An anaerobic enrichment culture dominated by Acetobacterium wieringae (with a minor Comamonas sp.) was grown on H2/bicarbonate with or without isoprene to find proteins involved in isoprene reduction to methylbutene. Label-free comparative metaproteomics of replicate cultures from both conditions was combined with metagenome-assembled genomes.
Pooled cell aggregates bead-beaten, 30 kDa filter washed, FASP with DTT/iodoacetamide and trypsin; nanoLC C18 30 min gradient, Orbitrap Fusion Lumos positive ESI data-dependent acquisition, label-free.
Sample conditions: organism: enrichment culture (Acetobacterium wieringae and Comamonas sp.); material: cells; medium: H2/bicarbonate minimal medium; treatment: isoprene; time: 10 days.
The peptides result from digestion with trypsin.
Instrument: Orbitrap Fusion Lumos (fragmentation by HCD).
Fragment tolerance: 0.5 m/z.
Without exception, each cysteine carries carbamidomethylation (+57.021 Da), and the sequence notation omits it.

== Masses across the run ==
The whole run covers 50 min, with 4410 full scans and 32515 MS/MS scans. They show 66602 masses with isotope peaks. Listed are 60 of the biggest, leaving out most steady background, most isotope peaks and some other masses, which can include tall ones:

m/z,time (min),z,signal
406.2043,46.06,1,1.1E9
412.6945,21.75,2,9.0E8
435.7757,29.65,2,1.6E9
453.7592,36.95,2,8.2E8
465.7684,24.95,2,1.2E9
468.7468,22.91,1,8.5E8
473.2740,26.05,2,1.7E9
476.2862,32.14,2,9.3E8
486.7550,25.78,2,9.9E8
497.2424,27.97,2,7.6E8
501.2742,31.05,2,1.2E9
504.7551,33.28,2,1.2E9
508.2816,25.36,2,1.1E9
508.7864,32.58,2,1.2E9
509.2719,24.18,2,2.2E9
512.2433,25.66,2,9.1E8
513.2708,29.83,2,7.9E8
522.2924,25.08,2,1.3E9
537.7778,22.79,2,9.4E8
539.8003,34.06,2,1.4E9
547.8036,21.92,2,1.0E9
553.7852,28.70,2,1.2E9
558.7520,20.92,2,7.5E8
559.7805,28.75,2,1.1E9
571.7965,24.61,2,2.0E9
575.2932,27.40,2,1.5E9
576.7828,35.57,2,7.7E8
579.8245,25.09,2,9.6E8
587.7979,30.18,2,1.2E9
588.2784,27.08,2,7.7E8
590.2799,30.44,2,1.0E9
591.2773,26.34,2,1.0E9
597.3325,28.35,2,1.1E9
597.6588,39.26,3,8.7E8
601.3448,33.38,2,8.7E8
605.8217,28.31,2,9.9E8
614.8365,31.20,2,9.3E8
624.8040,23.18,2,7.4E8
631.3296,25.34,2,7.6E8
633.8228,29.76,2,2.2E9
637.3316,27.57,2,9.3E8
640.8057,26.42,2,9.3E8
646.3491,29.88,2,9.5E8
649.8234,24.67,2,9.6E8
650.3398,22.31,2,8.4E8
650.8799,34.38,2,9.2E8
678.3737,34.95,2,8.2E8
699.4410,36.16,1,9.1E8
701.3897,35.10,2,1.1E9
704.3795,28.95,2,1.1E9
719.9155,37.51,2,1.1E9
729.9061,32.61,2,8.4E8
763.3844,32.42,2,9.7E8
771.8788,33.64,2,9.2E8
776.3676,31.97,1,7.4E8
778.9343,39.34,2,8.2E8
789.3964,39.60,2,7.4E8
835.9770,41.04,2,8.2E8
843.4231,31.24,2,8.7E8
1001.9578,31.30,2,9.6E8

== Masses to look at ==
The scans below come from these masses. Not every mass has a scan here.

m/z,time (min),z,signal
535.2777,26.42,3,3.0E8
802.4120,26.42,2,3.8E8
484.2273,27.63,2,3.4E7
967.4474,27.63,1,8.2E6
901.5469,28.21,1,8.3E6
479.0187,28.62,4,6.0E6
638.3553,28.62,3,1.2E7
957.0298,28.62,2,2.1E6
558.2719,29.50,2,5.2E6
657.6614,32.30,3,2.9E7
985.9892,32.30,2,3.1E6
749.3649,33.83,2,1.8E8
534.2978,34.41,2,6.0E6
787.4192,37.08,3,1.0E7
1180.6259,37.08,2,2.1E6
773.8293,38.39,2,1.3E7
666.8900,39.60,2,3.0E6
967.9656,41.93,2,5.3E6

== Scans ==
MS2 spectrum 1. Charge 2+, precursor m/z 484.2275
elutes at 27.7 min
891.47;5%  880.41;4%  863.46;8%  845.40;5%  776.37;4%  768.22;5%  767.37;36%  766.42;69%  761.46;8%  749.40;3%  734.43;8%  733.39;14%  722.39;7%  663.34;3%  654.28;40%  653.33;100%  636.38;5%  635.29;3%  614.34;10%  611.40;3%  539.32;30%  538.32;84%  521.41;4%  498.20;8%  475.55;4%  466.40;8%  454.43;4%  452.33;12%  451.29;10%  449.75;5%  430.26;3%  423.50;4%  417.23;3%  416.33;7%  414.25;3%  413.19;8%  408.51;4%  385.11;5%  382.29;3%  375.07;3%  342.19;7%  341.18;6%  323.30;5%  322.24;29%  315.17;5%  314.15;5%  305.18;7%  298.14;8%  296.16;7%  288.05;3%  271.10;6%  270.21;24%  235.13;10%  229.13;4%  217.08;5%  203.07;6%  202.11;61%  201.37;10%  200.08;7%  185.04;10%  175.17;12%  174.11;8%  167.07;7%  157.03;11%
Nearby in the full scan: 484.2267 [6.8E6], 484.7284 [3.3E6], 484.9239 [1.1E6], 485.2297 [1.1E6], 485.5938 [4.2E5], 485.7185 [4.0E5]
Best hit: SNLDSEFR
How sure: secure, 99%
Fragment assignments:
891.47;5% [?]  880.41;4% [y7]  863.46;8% [y7-NH3]  845.40;5% [?]  776.37;4% [b7-NH3]  768.22;5% [?]  767.37;36% [y6 isotope]  766.42;69% [y6]  761.46;8% [?]  749.40;3% [y6-NH3]  734.43;8% [?]  733.39;14% [?]  722.39;7% [?]  663.34;3% [?]  654.28;40% [y5 isotope]  653.33;100% [y5]  636.38;5% [y5-NH3]  635.29;3% [y5-H2O]  614.34;10% [?]  611.40;3% [?]  539.32;30% [y4 isotope]  538.32;84% [y4]  521.41;4% [?]  498.20;8% [?]  475.55;4% [?]  466.40;8% [?]  454.43;4% [?]  452.33;12% [?]  451.29;10% [y3]  449.75;5% [?]  430.26;3% [b4]  423.50;4% [?]  417.23;3% [?]  416.33;7% [?]  414.25;3% [?]  413.19;8% [b4-NH3]  408.51;4% [?]  385.11;5% [?]  382.29;3% [?]  375.07;3% [?]  342.19;7% [?]  341.18;6% [?]  323.30;5% [?]  322.24;29% [y2]  315.17;5% [b3]  314.15;5% [?]  305.18;7% [y2-NH3]  298.14;8% [b3-NH3]  296.16;7% [?]  288.05;3% [?]  271.10;6% [?]  270.21;24% [?]  235.13;10% [?]  229.13;4% [?]  217.08;5% [?]  203.07;6% [?]  202.11;61% [b2]  201.37;10% [?]  200.08;7% [?]  185.04;10% [b2-NH3]  175.17;12% [y1]  174.11;8% [a2]  167.07;7% [?]  157.03;11% [?]

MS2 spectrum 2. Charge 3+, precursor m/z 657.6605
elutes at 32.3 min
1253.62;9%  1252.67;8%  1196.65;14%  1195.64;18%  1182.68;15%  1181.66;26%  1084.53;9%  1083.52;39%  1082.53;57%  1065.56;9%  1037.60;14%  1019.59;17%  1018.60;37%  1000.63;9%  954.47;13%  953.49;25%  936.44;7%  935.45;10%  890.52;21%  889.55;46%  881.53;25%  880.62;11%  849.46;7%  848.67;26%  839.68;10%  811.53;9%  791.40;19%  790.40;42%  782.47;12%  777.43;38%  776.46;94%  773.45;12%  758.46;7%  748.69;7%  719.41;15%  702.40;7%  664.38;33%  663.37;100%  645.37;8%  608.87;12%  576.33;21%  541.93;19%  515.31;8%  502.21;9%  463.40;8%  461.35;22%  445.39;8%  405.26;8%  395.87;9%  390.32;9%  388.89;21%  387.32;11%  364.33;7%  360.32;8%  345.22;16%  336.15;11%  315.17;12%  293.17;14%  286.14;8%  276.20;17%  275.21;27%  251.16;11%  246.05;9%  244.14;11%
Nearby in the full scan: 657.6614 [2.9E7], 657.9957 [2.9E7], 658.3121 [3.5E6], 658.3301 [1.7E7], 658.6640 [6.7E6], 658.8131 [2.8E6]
Best hit: FKEANEAYEILSDADKK
How sure: secure, 99%
Fragment assignments:
1253.62;9% [?]  1252.67;8% [y11]  1196.65;14% [b10 isotope]  1195.64;18% [b10]  1182.68;15% [y10 isotope]  1181.66;26% [y10]  1084.53;9% [?]  1083.52;39% [b9 isotope]  1082.53;57% [b9]  1065.56;9% [?]  1037.60;14% [?]  1019.59;17% [y9 isotope]  1018.60;37% [y9]  1000.63;9% [?]  954.47;13% [b8 isotope]  953.49;25% [b8]  936.44;7% [?]  935.45;10% [b8-H2O]  890.52;21% [y8 isotope]  889.55;46% [y8]  881.53;25% [?]  880.62;11% [?]  849.46;7% [?]  848.67;26% [y15++]  839.68;10% [?]  811.53;9% [?]  791.40;19% [?]  790.40;42% [b7]  782.47;12% [b14-H2O++]  777.43;38% [y7 isotope]  776.46;94% [y7]  773.45;12% [b7-NH3]  758.46;7% [y7-H2O]  748.69;7% [y13++]  719.41;15% [b6]  702.40;7% [b6-NH3]  664.38;33% [y6 isotope]  663.37;100% [y6]  645.37;8% [y6-H2O]  608.87;12% [?]  576.33;21% [y5]  541.93;19% [b9++]  515.31;8% [?]  502.21;9% [?]  463.40;8% [?]  461.35;22% [y4]  445.39;8% [y8++]  405.26;8% [b3]  395.87;9% [b7++]  390.32;9% [y3]  388.89;21% [y7++ or y10-H2O+++]  387.32;11% [?]  364.33;7% [?]  360.32;8% [b6++]  345.22;16% [?]  336.15;11% [?]  315.17;12% [?]  293.17;14% [?]  286.14;8% [?]  276.20;17% [?]  275.21;27% [y2]  251.16;11% [?]  246.05;9% [?]  244.14;11% [?]

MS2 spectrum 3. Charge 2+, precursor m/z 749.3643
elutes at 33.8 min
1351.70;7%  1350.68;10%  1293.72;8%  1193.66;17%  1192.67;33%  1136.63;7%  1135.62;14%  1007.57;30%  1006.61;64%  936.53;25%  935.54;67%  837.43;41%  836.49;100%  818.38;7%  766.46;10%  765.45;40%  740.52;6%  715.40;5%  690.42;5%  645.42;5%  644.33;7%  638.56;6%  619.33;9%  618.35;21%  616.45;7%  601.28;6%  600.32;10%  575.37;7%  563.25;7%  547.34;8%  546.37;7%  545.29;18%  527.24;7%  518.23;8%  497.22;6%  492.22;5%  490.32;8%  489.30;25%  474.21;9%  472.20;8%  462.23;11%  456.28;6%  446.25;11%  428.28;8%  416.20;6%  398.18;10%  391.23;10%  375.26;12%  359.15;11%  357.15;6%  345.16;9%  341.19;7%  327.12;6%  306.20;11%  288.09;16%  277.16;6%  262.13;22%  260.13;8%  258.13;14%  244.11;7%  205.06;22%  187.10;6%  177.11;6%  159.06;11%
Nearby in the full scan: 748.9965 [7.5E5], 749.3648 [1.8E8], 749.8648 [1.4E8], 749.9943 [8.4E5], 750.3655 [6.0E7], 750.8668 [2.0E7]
Best hit: FGTGEAVAFENIDK
How sure: secure, 99%
Fragment assignments:
1351.70;7% [b13]  1350.68;10% [y13]  1293.72;8% [y12]  1193.66;17% [y11 isotope]  1192.67;33% [y11]  1136.63;7% [y10 isotope]  1135.62;14% [y10]  1007.57;30% [y9 isotope]  1006.61;64% [y9]  936.53;25% [y8 isotope]  935.54;67% [y8]  837.43;41% [y7 isotope]  836.49;100% [y7]  818.38;7% [y7-H2O]  766.46;10% [y6 isotope]  765.45;40% [y6]  740.52;6% [parent-H2O++]  715.40;5% [b8-H2O]  690.42;5% [?]  645.42;5% [?]  644.33;7% [b7-H2O]  638.56;6% [?]  619.33;9% [y5 isotope]  618.35;21% [y5]  616.45;7% [?]  601.28;6% [?]  600.32;10% [y5-H2O]  575.37;7% [?]  563.25;7% [b6]  547.34;8% [?]  546.37;7% [b6-H2O isotope]  545.29;18% [b6-H2O]  527.24;7% [?]  518.23;8% [?]  497.22;6% [?]  492.22;5% [b5]  490.32;8% [y4 isotope]  489.30;25% [y4]  474.21;9% [b5-H2O]  472.20;8% [y4-NH3]  462.23;11% [?]  456.28;6% [?]  446.25;11% [?]  428.28;8% [?]  416.20;6% [?]  398.18;10% [?]  391.23;10% [?]  375.26;12% [y3]  359.15;11% [?]  357.15;6% [?]  345.16;9% [b4-H2O]  341.19;7% [?]  327.12;6% [?]  306.20;11% [b3]  288.09;16% [b3-H2O]  277.16;6% [?]  262.13;22% [y2]  260.13;8% [?]  258.13;14% [?]  244.11;7% [y2-H2O]  205.06;22% [b2]  187.10;6% [b2-H2O]  177.11;6% [a2]  159.06;11% [?]

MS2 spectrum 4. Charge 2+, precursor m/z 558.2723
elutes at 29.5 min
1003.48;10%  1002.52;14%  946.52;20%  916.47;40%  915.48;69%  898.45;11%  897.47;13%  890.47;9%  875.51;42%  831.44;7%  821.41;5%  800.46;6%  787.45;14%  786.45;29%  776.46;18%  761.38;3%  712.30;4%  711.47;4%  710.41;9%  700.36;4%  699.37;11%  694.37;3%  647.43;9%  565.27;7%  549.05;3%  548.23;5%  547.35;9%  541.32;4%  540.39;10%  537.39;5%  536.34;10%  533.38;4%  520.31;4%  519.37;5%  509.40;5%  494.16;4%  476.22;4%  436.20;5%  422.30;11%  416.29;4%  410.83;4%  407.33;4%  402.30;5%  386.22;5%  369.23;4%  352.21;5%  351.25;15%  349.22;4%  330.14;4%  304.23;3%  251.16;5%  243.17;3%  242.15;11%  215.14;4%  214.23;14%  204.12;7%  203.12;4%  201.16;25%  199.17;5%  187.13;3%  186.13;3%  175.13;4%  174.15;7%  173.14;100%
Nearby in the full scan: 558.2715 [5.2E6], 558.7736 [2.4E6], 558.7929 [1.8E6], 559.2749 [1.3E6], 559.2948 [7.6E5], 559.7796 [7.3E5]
Best hit: SIESYNAFGK
How sure: secure, 99%
Fragment assignments:
1003.48;10% [?]  1002.52;14% [?]  946.52;20% [?]  916.47;40% [y8 isotope]  915.48;69% [y8]  898.45;11% [?]  897.47;13% [y8-H2O]  890.47;9% [?]  875.51;42% [?]  831.44;7% [?]  821.41;5% [?]  800.46;6% [?]  787.45;14% [y7 isotope]  786.45;29% [y7]  776.46;18% [?]  761.38;3% [?]  712.30;4% [?]  711.47;4% [?]  710.41;9% [?]  700.36;4% [y6 isotope]  699.37;11% [y6]  694.37;3% [b6]  647.43;9% [?]  565.27;7% [?]  549.05;3% [?]  548.23;5% [?]  547.35;9% [?]  541.32;4% [?]  540.39;10% [?]  537.39;5% [y5 isotope]  536.34;10% [y5]  533.38;4% [?]  520.31;4% [?]  519.37;5% [y5-NH3]  509.40;5% [?]  494.16;4% [?]  476.22;4% [?]  436.20;5% [?]  422.30;11% [y4]  416.29;4% [?]  410.83;4% [?]  407.33;4% [?]  402.30;5% [?]  386.22;5% [?]  369.23;4% [?]  352.21;5% [y3 isotope]  351.25;15% [y3]  349.22;4% [?]  330.14;4% [b3]  304.23;3% [?]  251.16;5% [?]  243.17;3% [?]  242.15;11% [?]  215.14;4% [?]  214.23;14% [?]  204.12;7% [y2]  203.12;4% [?]  201.16;25% [b2]  199.17;5% [?]  187.13;3% [?]  186.13;3% [y2-H2O]  175.13;4% [?]  174.15;7% [?]  173.14;100% [a2]

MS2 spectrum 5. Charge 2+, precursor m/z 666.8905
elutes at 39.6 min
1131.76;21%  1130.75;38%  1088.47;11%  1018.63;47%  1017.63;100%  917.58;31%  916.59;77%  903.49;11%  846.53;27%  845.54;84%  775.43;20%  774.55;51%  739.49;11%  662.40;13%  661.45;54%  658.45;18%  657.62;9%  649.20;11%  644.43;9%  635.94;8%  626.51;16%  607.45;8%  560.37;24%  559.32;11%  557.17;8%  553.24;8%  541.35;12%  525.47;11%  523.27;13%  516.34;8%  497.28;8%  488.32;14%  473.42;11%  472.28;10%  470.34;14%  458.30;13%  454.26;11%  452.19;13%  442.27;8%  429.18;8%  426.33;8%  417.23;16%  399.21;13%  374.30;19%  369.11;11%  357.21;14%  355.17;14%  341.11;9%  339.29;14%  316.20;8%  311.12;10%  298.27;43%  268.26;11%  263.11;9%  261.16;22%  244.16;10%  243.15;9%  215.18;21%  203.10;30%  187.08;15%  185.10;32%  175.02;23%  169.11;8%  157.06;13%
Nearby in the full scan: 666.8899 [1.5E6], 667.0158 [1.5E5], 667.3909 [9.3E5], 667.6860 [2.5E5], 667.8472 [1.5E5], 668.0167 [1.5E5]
Best hit: TTLTAAITSVLNK
How sure: secure, 99%
Fragment assignments:
1131.76;21% [y11 isotope]  1130.75;38% [y11]  1088.47;11% [?]  1018.63;47% [y10 isotope]  1017.63;100% [y10]  917.58;31% [y9 isotope]  916.59;77% [y9]  903.49;11% [?]  846.53;27% [y8 isotope]  845.54;84% [y8]  775.43;20% [y7 isotope]  774.55;51% [y7]  739.49;11% [?]  662.40;13% [y6 isotope]  661.45;54% [y6]  658.45;18% [?]  657.62;9% [?]  649.20;11% [?]  644.43;9% [y6-NH3 or a7]  635.94;8% [?]  626.51;16% [?]  607.45;8% [y12-H2O++]  560.37;24% [y5]  559.32;11% [b6]  557.17;8% [?]  553.24;8% [?]  541.35;12% [b6-H2O]  525.47;11% [?]  523.27;13% [?]  516.34;8% [?]  497.28;8% [?]  488.32;14% [b5]  473.42;11% [y4]  472.28;10% [?]  470.34;14% [b5-H2O]  458.30;13% [?]  454.26;11% [?]  452.19;13% [?]  442.27;8% [?]  429.18;8% [?]  426.33;8% [?]  417.23;16% [b4]  399.21;13% [b4-H2O]  374.30;19% [y3]  369.11;11% [?]  357.21;14% [y3-NH3]  355.17;14% [?]  341.11;9% [?]  339.29;14% [?]  316.20;8% [b3]  311.12;10% [?]  298.27;43% [b3-H2O]  268.26;11% [?]  263.11;9% [?]  261.16;22% [y2]  244.16;10% [y2-NH3]  243.15;9% [y2-H2O]  215.18;21% [?]  203.10;30% [b2]  187.08;15% [?]  185.10;32% [b2-H2O]  175.02;23% [?]  169.11;8% [?]  157.06;13% [?]

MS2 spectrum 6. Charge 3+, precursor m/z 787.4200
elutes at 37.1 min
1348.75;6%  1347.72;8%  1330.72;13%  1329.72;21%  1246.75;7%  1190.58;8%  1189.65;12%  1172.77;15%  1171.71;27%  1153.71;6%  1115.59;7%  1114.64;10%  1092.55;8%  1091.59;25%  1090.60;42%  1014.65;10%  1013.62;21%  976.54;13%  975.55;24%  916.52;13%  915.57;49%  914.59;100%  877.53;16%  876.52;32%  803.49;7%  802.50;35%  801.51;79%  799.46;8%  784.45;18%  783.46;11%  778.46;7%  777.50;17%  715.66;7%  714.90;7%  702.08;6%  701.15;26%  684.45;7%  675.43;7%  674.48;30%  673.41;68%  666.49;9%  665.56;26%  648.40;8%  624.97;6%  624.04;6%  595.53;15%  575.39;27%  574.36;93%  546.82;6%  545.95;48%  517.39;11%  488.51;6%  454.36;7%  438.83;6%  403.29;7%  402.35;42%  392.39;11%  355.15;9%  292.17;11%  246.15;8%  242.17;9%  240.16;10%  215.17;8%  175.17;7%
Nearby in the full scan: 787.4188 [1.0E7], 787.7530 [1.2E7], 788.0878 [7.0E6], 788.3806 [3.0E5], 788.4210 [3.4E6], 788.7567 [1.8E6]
Best hit: YQDKLEVVDVGTVIQVGDGVAR
How sure: secure, 99%
Fragment assignments:
1348.75;6% [b12 isotope]  1347.72;8% [b12]  1330.72;13% [b12-H2O isotope]  1329.72;21% [b12-H2O]  1246.75;7% [b11]  1190.58;8% [b10 isotope]  1189.65;12% [b10]  1172.77;15% [y12 isotope]  1171.71;27% [y12]  1153.71;6% [y12-H2O]  1115.59;7% [y11 isotope]  1114.64;10% [y11]  1092.55;8% [?]  1091.59;25% [b9 isotope]  1090.60;42% [b9]  1014.65;10% [y10 isotope]  1013.62;21% [y10]  976.54;13% [b8 isotope]  975.55;24% [b8]  916.52;13% [?]  915.57;49% [y9 isotope]  914.59;100% [y9]  877.53;16% [b7 isotope]  876.52;32% [b7]  803.49;7% [?]  802.50;35% [y8 isotope]  801.51;79% [y8]  799.46;8% [?]  784.45;18% [y8-NH3]  783.46;11% [y8-H2O or y16-H2O++]  778.46;7% [b6 isotope]  777.50;17% [b6]  715.66;7% [?]  714.90;7% [b13-H2O++]  702.08;6% [?]  701.15;26% [?]  684.45;7% [?]  675.43;7% [?]  674.48;30% [?]  673.41;68% [y7]  666.49;9% [?]  665.56;26% [b12-H2O++]  648.40;8% [b5]  624.97;6% [?]  624.04;6% [b11++]  595.53;15% [b10++]  575.39;27% [y6 isotope]  574.36;93% [y6]  546.82;6% [?]  545.95;48% [b9++]  517.39;11% [y5]  488.51;6% [b8++]  454.36;7% [?]  438.83;6% [b7++]  403.29;7% [y4 isotope]  402.35;42% [y4]  392.39;11% [?]  355.15;9% [?]  292.17;11% [b2]  246.15;8% [y2]  242.17;9% [?]  240.16;10% [?]  215.17;8% [?]  175.17;7% [y1]

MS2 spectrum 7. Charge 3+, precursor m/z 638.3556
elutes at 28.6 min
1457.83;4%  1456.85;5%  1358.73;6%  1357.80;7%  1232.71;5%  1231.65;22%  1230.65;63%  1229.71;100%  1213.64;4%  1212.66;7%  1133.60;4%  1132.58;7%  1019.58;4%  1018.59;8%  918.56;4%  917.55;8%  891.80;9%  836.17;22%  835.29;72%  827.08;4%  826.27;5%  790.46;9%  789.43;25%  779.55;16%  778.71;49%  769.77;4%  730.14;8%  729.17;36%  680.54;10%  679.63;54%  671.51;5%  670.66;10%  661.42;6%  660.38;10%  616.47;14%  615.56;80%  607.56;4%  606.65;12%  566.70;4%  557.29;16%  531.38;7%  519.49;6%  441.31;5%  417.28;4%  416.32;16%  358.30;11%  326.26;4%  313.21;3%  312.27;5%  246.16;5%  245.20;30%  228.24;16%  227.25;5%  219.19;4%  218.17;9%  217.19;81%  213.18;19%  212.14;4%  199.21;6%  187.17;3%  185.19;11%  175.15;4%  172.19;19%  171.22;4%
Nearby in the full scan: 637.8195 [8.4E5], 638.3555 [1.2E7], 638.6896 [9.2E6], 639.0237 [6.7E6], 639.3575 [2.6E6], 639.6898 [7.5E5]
Best hit: MIIVVKPNTKEEDIQR
How sure: secure, 99%
Fragment assignments:
1457.83;4% [y12 isotope]  1456.85;5% [y12]  1358.73;6% [y11 isotope]  1357.80;7% [y11]  1232.71;5% [?]  1231.65;22% [?]  1230.65;63% [y10 isotope]  1229.71;100% [y10]  1213.64;4% [y10-NH3 isotope]  1212.66;7% [y10-NH3]  1133.60;4% [y9 isotope]  1132.58;7% [y9]  1019.58;4% [y8 isotope]  1018.59;8% [y8]  918.56;4% [y7 isotope]  917.55;8% [y7]  891.80;9% [y15++]  836.17;22% [?]  835.29;72% [y14++]  827.08;4% [?]  826.27;5% [?]  790.46;9% [y6 isotope]  789.43;25% [y6]  779.55;16% [?]  778.71;49% [y13++]  769.77;4% [?]  730.14;8% [?]  729.17;36% [y12++]  680.54;10% [?]  679.63;54% [y11++]  671.51;5% [?]  670.66;10% [y11-H2O++]  661.42;6% [y5 isotope]  660.38;10% [y5]  616.47;14% [?]  615.56;80% [y10++]  607.56;4% [?]  606.65;12% [y10-H2O++]  566.70;4% [y9++]  557.29;16% [y14+++]  531.38;7% [y4]  519.49;6% [?]  441.31;5% [?]  417.28;4% [y3 isotope]  416.32;16% [y3]  358.30;11% [b3]  326.26;4% [?]  313.21;3% [?]  312.27;5% [?]  246.16;5% [?]  245.20;30% [b2]  228.24;16% [?]  227.25;5% [b2-H2O]  219.19;4% [?]  218.17;9% [?]  217.19;81% [a2]  213.18;19% [?]  212.14;4% [?]  199.21;6% [?]  187.17;3% [?]  185.19;11% [?]  175.15;4% [y1]  172.19;19% [?]  171.22;4% [?]

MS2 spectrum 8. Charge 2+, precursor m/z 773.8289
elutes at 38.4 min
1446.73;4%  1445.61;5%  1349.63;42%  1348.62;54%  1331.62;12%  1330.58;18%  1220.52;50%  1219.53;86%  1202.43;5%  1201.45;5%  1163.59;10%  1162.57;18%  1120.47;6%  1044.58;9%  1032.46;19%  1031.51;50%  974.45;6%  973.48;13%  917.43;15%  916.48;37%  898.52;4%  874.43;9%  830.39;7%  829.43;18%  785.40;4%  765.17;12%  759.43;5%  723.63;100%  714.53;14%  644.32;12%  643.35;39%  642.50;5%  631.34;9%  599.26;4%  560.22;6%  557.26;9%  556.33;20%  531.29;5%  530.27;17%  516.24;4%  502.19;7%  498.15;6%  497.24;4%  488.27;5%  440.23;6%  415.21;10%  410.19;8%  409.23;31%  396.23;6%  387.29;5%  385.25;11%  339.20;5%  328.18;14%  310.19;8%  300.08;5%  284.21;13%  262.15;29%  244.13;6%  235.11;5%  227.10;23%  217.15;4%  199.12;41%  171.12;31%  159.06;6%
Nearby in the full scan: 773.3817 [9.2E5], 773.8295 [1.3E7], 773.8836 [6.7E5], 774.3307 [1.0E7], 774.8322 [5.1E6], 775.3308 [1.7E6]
Best hit: TPEGMDSWSFFDK
How sure: secure, 99%
Fragment assignments:
1446.73;4% [y12 isotope]  1445.61;5% [y12]  1349.63;42% [y11 isotope]  1348.62;54% [y11]  1331.62;12% [y11-H2O isotope]  1330.58;18% [y11-H2O]  1220.52;50% [y10 isotope]  1219.53;86% [y10]  1202.43;5% [?]  1201.45;5% [y10-H2O]  1163.59;10% [y9 isotope]  1162.57;18% [y9]  1120.47;6% [b10-H2O]  1044.58;9% [?]  1032.46;19% [y8 isotope]  1031.51;50% [y8]  974.45;6% [b9-H2O isotope]  973.48;13% [b9-H2O]  917.43;15% [y7 isotope]  916.48;37% [y7]  898.52;4% [y7-H2O]  874.43;9% [?]  830.39;7% [y6 isotope]  829.43;18% [y6]  785.40;4% [?]  765.17;12% [parent-H2O++]  759.43;5% [?]  723.63;100% [y12++]  714.53;14% [y12-H2O++]  644.32;12% [y5 isotope]  643.35;39% [y5]  642.50;5% [?]  631.34;9% [b6]  599.26;4% [?]  560.22;6% [?]  557.26;9% [y4 isotope]  556.33;20% [y4]  531.29;5% [?]  530.27;17% [?]  516.24;4% [b5]  502.19;7% [?]  498.15;6% [b5-H2O]  497.24;4% [?]  488.27;5% [a5]  440.23;6% [?]  415.21;10% [y6++]  410.19;8% [y3 isotope]  409.23;31% [y3]  396.23;6% [?]  387.29;5% [?]  385.25;11% [b4]  339.20;5% [?]  328.18;14% [b3]  310.19;8% [b3-H2O]  300.08;5% [a3]  284.21;13% [?]  262.15;29% [y2]  244.13;6% [y2-H2O]  235.11;5% [?]  227.10;23% [?]  217.15;4% [?]  199.12;41% [b2]  171.12;31% [a2]  159.06;6% [Imm-W]

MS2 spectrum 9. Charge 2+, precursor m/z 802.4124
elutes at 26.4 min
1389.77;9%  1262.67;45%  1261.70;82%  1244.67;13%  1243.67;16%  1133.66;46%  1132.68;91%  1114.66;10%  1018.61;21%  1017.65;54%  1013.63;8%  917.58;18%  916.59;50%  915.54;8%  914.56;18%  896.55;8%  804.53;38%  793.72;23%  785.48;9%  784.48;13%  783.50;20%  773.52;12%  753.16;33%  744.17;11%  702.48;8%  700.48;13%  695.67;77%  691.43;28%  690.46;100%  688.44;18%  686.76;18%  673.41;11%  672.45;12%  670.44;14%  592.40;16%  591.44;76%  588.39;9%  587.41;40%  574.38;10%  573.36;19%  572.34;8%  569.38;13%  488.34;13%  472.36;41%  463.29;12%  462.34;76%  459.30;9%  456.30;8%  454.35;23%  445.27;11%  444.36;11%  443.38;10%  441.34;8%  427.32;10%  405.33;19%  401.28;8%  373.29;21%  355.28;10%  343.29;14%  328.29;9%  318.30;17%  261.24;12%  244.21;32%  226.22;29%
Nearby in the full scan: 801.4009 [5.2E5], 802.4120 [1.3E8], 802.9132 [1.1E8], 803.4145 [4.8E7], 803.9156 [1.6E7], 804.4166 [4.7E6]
Best hit: VDKEDTIIVEGSGNK
How sure: secure, 99%
Fragment assignments:
1389.77;9% [y13]  1262.67;45% [y12 isotope]  1261.70;82% [y12]  1244.67;13% [?]  1243.67;16% [y12-H2O]  1133.66;46% [y11 isotope]  1132.68;91% [y11]  1114.66;10% [y11-H2O or a10]  1018.61;21% [y10 isotope]  1017.65;54% [y10]  1013.63;8% [b9]  917.58;18% [y9 isotope]  916.59;50% [y9]  915.54;8% [b8 isotope]  914.56;18% [b8]  896.55;8% [b8-H2O]  804.53;38% [?]  793.72;23% [parent-H2O++]  785.48;9% [?]  784.48;13% [?]  783.50;20% [b7-H2O]  773.52;12% [a7]  753.16;33% [y14++]  744.17;11% [?]  702.48;8% [?]  700.48;13% [?]  695.67;77% [y13++]  691.43;28% [y7 isotope]  690.46;100% [y7]  688.44;18% [b6]  686.76;18% [?]  673.41;11% [?]  672.45;12% [y7-H2O or b13++]  670.44;14% [b6-H2O]  592.40;16% [y6 isotope]  591.44;76% [y6]  588.39;9% [b5 isotope]  587.41;40% [b5]  574.38;10% [?]  573.36;19% [y6-H2O]  572.34;8% [?]  569.38;13% [b5-H2O]  488.34;13% [?]  472.36;41% [b4]  463.29;12% [y5 isotope]  462.34;76% [y5]  459.30;9% [?]  456.30;8% [?]  454.35;23% [b4-H2O]  445.27;11% [y5-NH3]  444.36;11% [a4 or y5-H2O]  443.38;10% [?]  441.34;8% [?]  427.32;10% [?]  405.33;19% [y4]  401.28;8% [b7++]  373.29;21% [?]  355.28;10% [?]  343.29;14% [b3]  328.29;9% [?]  318.30;17% [y3]  261.24;12% [y2]  244.21;32% [y2-NH3]  226.22;29% [?]

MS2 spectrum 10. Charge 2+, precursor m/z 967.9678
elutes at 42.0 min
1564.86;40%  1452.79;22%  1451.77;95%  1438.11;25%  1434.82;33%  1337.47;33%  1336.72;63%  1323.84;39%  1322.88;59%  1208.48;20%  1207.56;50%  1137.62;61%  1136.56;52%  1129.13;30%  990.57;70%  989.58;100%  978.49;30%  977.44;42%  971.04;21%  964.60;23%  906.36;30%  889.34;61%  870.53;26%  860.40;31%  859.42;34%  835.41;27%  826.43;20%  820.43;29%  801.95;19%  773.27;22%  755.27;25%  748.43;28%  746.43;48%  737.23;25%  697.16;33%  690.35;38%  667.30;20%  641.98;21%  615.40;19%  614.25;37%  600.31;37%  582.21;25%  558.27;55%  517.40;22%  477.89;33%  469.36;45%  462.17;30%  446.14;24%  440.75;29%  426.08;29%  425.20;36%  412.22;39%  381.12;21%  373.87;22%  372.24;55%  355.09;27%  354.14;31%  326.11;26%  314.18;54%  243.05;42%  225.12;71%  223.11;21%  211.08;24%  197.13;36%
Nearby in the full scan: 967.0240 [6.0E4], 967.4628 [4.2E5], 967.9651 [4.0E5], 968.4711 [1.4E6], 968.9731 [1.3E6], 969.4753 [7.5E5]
Best hit: unidentified

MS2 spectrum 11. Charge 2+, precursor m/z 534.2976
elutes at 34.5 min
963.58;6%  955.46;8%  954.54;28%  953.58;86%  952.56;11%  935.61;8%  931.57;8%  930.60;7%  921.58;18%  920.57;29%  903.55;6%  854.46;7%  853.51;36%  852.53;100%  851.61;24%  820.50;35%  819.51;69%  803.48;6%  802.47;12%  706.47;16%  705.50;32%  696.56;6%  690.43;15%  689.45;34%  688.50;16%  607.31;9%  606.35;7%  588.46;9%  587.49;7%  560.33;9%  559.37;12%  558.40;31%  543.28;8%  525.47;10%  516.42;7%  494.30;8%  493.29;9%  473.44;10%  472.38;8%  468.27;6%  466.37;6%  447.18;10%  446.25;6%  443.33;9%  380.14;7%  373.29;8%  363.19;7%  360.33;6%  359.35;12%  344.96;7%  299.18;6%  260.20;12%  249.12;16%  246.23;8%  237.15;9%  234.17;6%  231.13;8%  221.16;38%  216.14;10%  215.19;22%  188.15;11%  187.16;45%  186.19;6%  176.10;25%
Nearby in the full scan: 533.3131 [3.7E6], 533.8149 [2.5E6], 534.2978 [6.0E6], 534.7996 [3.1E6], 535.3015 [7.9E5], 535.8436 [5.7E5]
Best hit: FTNFGQIIK
How sure: secure, 99%
Fragment assignments:
963.58;6% [?]  955.46;8% [?]  954.54;28% [?]  953.58;86% [?]  952.56;11% [?]  935.61;8% [?]  931.57;8% [?]  930.60;7% [?]  921.58;18% [?]  920.57;29% [y8]  903.55;6% [?]  854.46;7% [?]  853.51;36% [?]  852.53;100% [?]  851.61;24% [?]  820.50;35% [y7 isotope]  819.51;69% [y7]  803.48;6% [y7-NH3 isotope]  802.47;12% [y7-NH3]  706.47;16% [y6 isotope]  705.50;32% [y6]  696.56;6% [?]  690.43;15% [?]  689.45;34% [?]  688.50;16% [?]  607.31;9% [?]  606.35;7% [?]  588.46;9% [?]  587.49;7% [?]  560.33;9% [?]  559.37;12% [y5 isotope]  558.40;31% [y5]  543.28;8% [?]  525.47;10% [parent-H2O++]  516.42;7% [?]  494.30;8% [?]  493.29;9% [b4-NH3]  473.44;10% [?]  472.38;8% [?]  468.27;6% [?]  466.37;6% [?]  447.18;10% [?]  446.25;6% [?]  443.33;9% [?]  380.14;7% [?]  373.29;8% [y3]  363.19;7% [b3]  360.33;6% [?]  359.35;12% [?]  344.96;7% [?]  299.18;6% [?]  260.20;12% [y2]  249.12;16% [b2]  246.23;8% [?]  237.15;9% [?]  234.17;6% [?]  231.13;8% [b2-H2O]  221.16;38% [a2]  216.14;10% [?]  215.19;22% [?]  188.15;11% [?]  187.16;45% [?]  186.19;6% [?]  176.10;25% [?]

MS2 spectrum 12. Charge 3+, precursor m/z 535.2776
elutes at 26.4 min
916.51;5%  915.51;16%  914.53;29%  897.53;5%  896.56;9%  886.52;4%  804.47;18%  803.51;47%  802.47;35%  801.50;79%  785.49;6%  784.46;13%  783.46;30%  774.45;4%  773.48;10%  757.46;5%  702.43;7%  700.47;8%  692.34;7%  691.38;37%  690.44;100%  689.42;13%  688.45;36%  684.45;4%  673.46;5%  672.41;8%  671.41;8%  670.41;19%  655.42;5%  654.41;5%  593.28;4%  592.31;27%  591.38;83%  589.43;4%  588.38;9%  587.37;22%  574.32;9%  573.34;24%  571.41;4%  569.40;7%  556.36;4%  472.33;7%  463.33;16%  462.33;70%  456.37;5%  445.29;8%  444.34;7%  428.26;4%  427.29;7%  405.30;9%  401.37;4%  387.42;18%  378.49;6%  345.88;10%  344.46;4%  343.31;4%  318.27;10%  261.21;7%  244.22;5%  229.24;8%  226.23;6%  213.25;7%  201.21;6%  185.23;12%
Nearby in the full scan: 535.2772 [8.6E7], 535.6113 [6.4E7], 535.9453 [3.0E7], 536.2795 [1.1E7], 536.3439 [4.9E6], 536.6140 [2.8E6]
The same neutral mass as scan 9, in a different charge state and at about the same time. Shared peaks include scan 9's b7++, b8, y2, y3, y4, y5, y6 and y7.
Best hit: VDKEDTIIVEGSGNK
How sure: secure, 99%
Fragment assignments:
916.51;5% [?]  915.51;16% [b8 isotope]  914.53;29% [b8]  897.53;5% [?]  896.56;9% [b8-H2O]  886.52;4% [?]  804.47;18% [y8 isotope]  803.51;47% [y8]  802.47;35% [b7 isotope]  801.50;79% [b7]  785.49;6% [?]  784.46;13% [b7-H2O isotope]  783.46;30% [b7-H2O]  774.45;4% [?]  773.48;10% [?]  757.46;5% [?]  702.43;7% [?]  700.47;8% [?]  692.34;7% [?]  691.38;37% [y7 isotope]  690.44;100% [y7]  689.42;13% [b6 isotope]  688.45;36% [b6]  684.45;4% [?]  673.46;5% [?]  672.41;8% [?]  671.41;8% [?]  670.41;19% [b6-H2O]  655.42;5% [?]  654.41;5% [?]  593.28;4% [?]  592.31;27% [y6 isotope]  591.38;83% [y6]  589.43;4% [?]  588.38;9% [b5 isotope]  587.37;22% [b5]  574.32;9% [?]  573.34;24% [y6-H2O]  571.41;4% [?]  569.40;7% [b5-H2O]  556.36;4% [?]  472.33;7% [b4]  463.33;16% [y5 isotope]  462.33;70% [y5]  456.37;5% [?]  445.29;8% [y5-NH3]  444.34;7% [?]  428.26;4% [?]  427.29;7% [?]  405.30;9% [y4]  401.37;4% [b7++]  387.42;18% [?]  378.49;6% [?]  345.88;10% [y7++]  344.46;4% [?]  343.31;4% [b3]  318.27;10% [y3]  261.21;7% [y2]  244.22;5% [y2-NH3]  229.24;8% [?]  226.23;6% [?]  213.25;7% [?]  201.21;6% [?]  185.23;12% [?]

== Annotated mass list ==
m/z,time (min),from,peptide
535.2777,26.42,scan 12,VDKEDTIIVEGSGNK
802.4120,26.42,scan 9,VDKEDTIIVEGSGNK
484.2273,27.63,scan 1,SNLDSEFR
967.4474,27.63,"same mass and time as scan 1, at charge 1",SNLDSEFR
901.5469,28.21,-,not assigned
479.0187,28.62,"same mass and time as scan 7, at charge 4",MIIVVKPNTKEEDIQR
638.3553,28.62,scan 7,MIIVVKPNTKEEDIQR
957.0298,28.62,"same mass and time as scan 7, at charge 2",MIIVVKPNTKEEDIQR
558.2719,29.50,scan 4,SIESYNAFGK
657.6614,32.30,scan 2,FKEANEAYEILSDADKK
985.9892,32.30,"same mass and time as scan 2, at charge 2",FKEANEAYEILSDADKK
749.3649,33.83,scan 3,FGTGEAVAFENIDK
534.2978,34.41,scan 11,FTNFGQIIK
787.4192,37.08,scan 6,YQDKLEVVDVGTVIQVGDGVAR
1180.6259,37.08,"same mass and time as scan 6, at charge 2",YQDKLEVVDVGTVIQVGDGVAR
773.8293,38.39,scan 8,TPEGMDSWSFFDK
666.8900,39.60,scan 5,TTLTAAITSVLNK
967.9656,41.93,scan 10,not assigned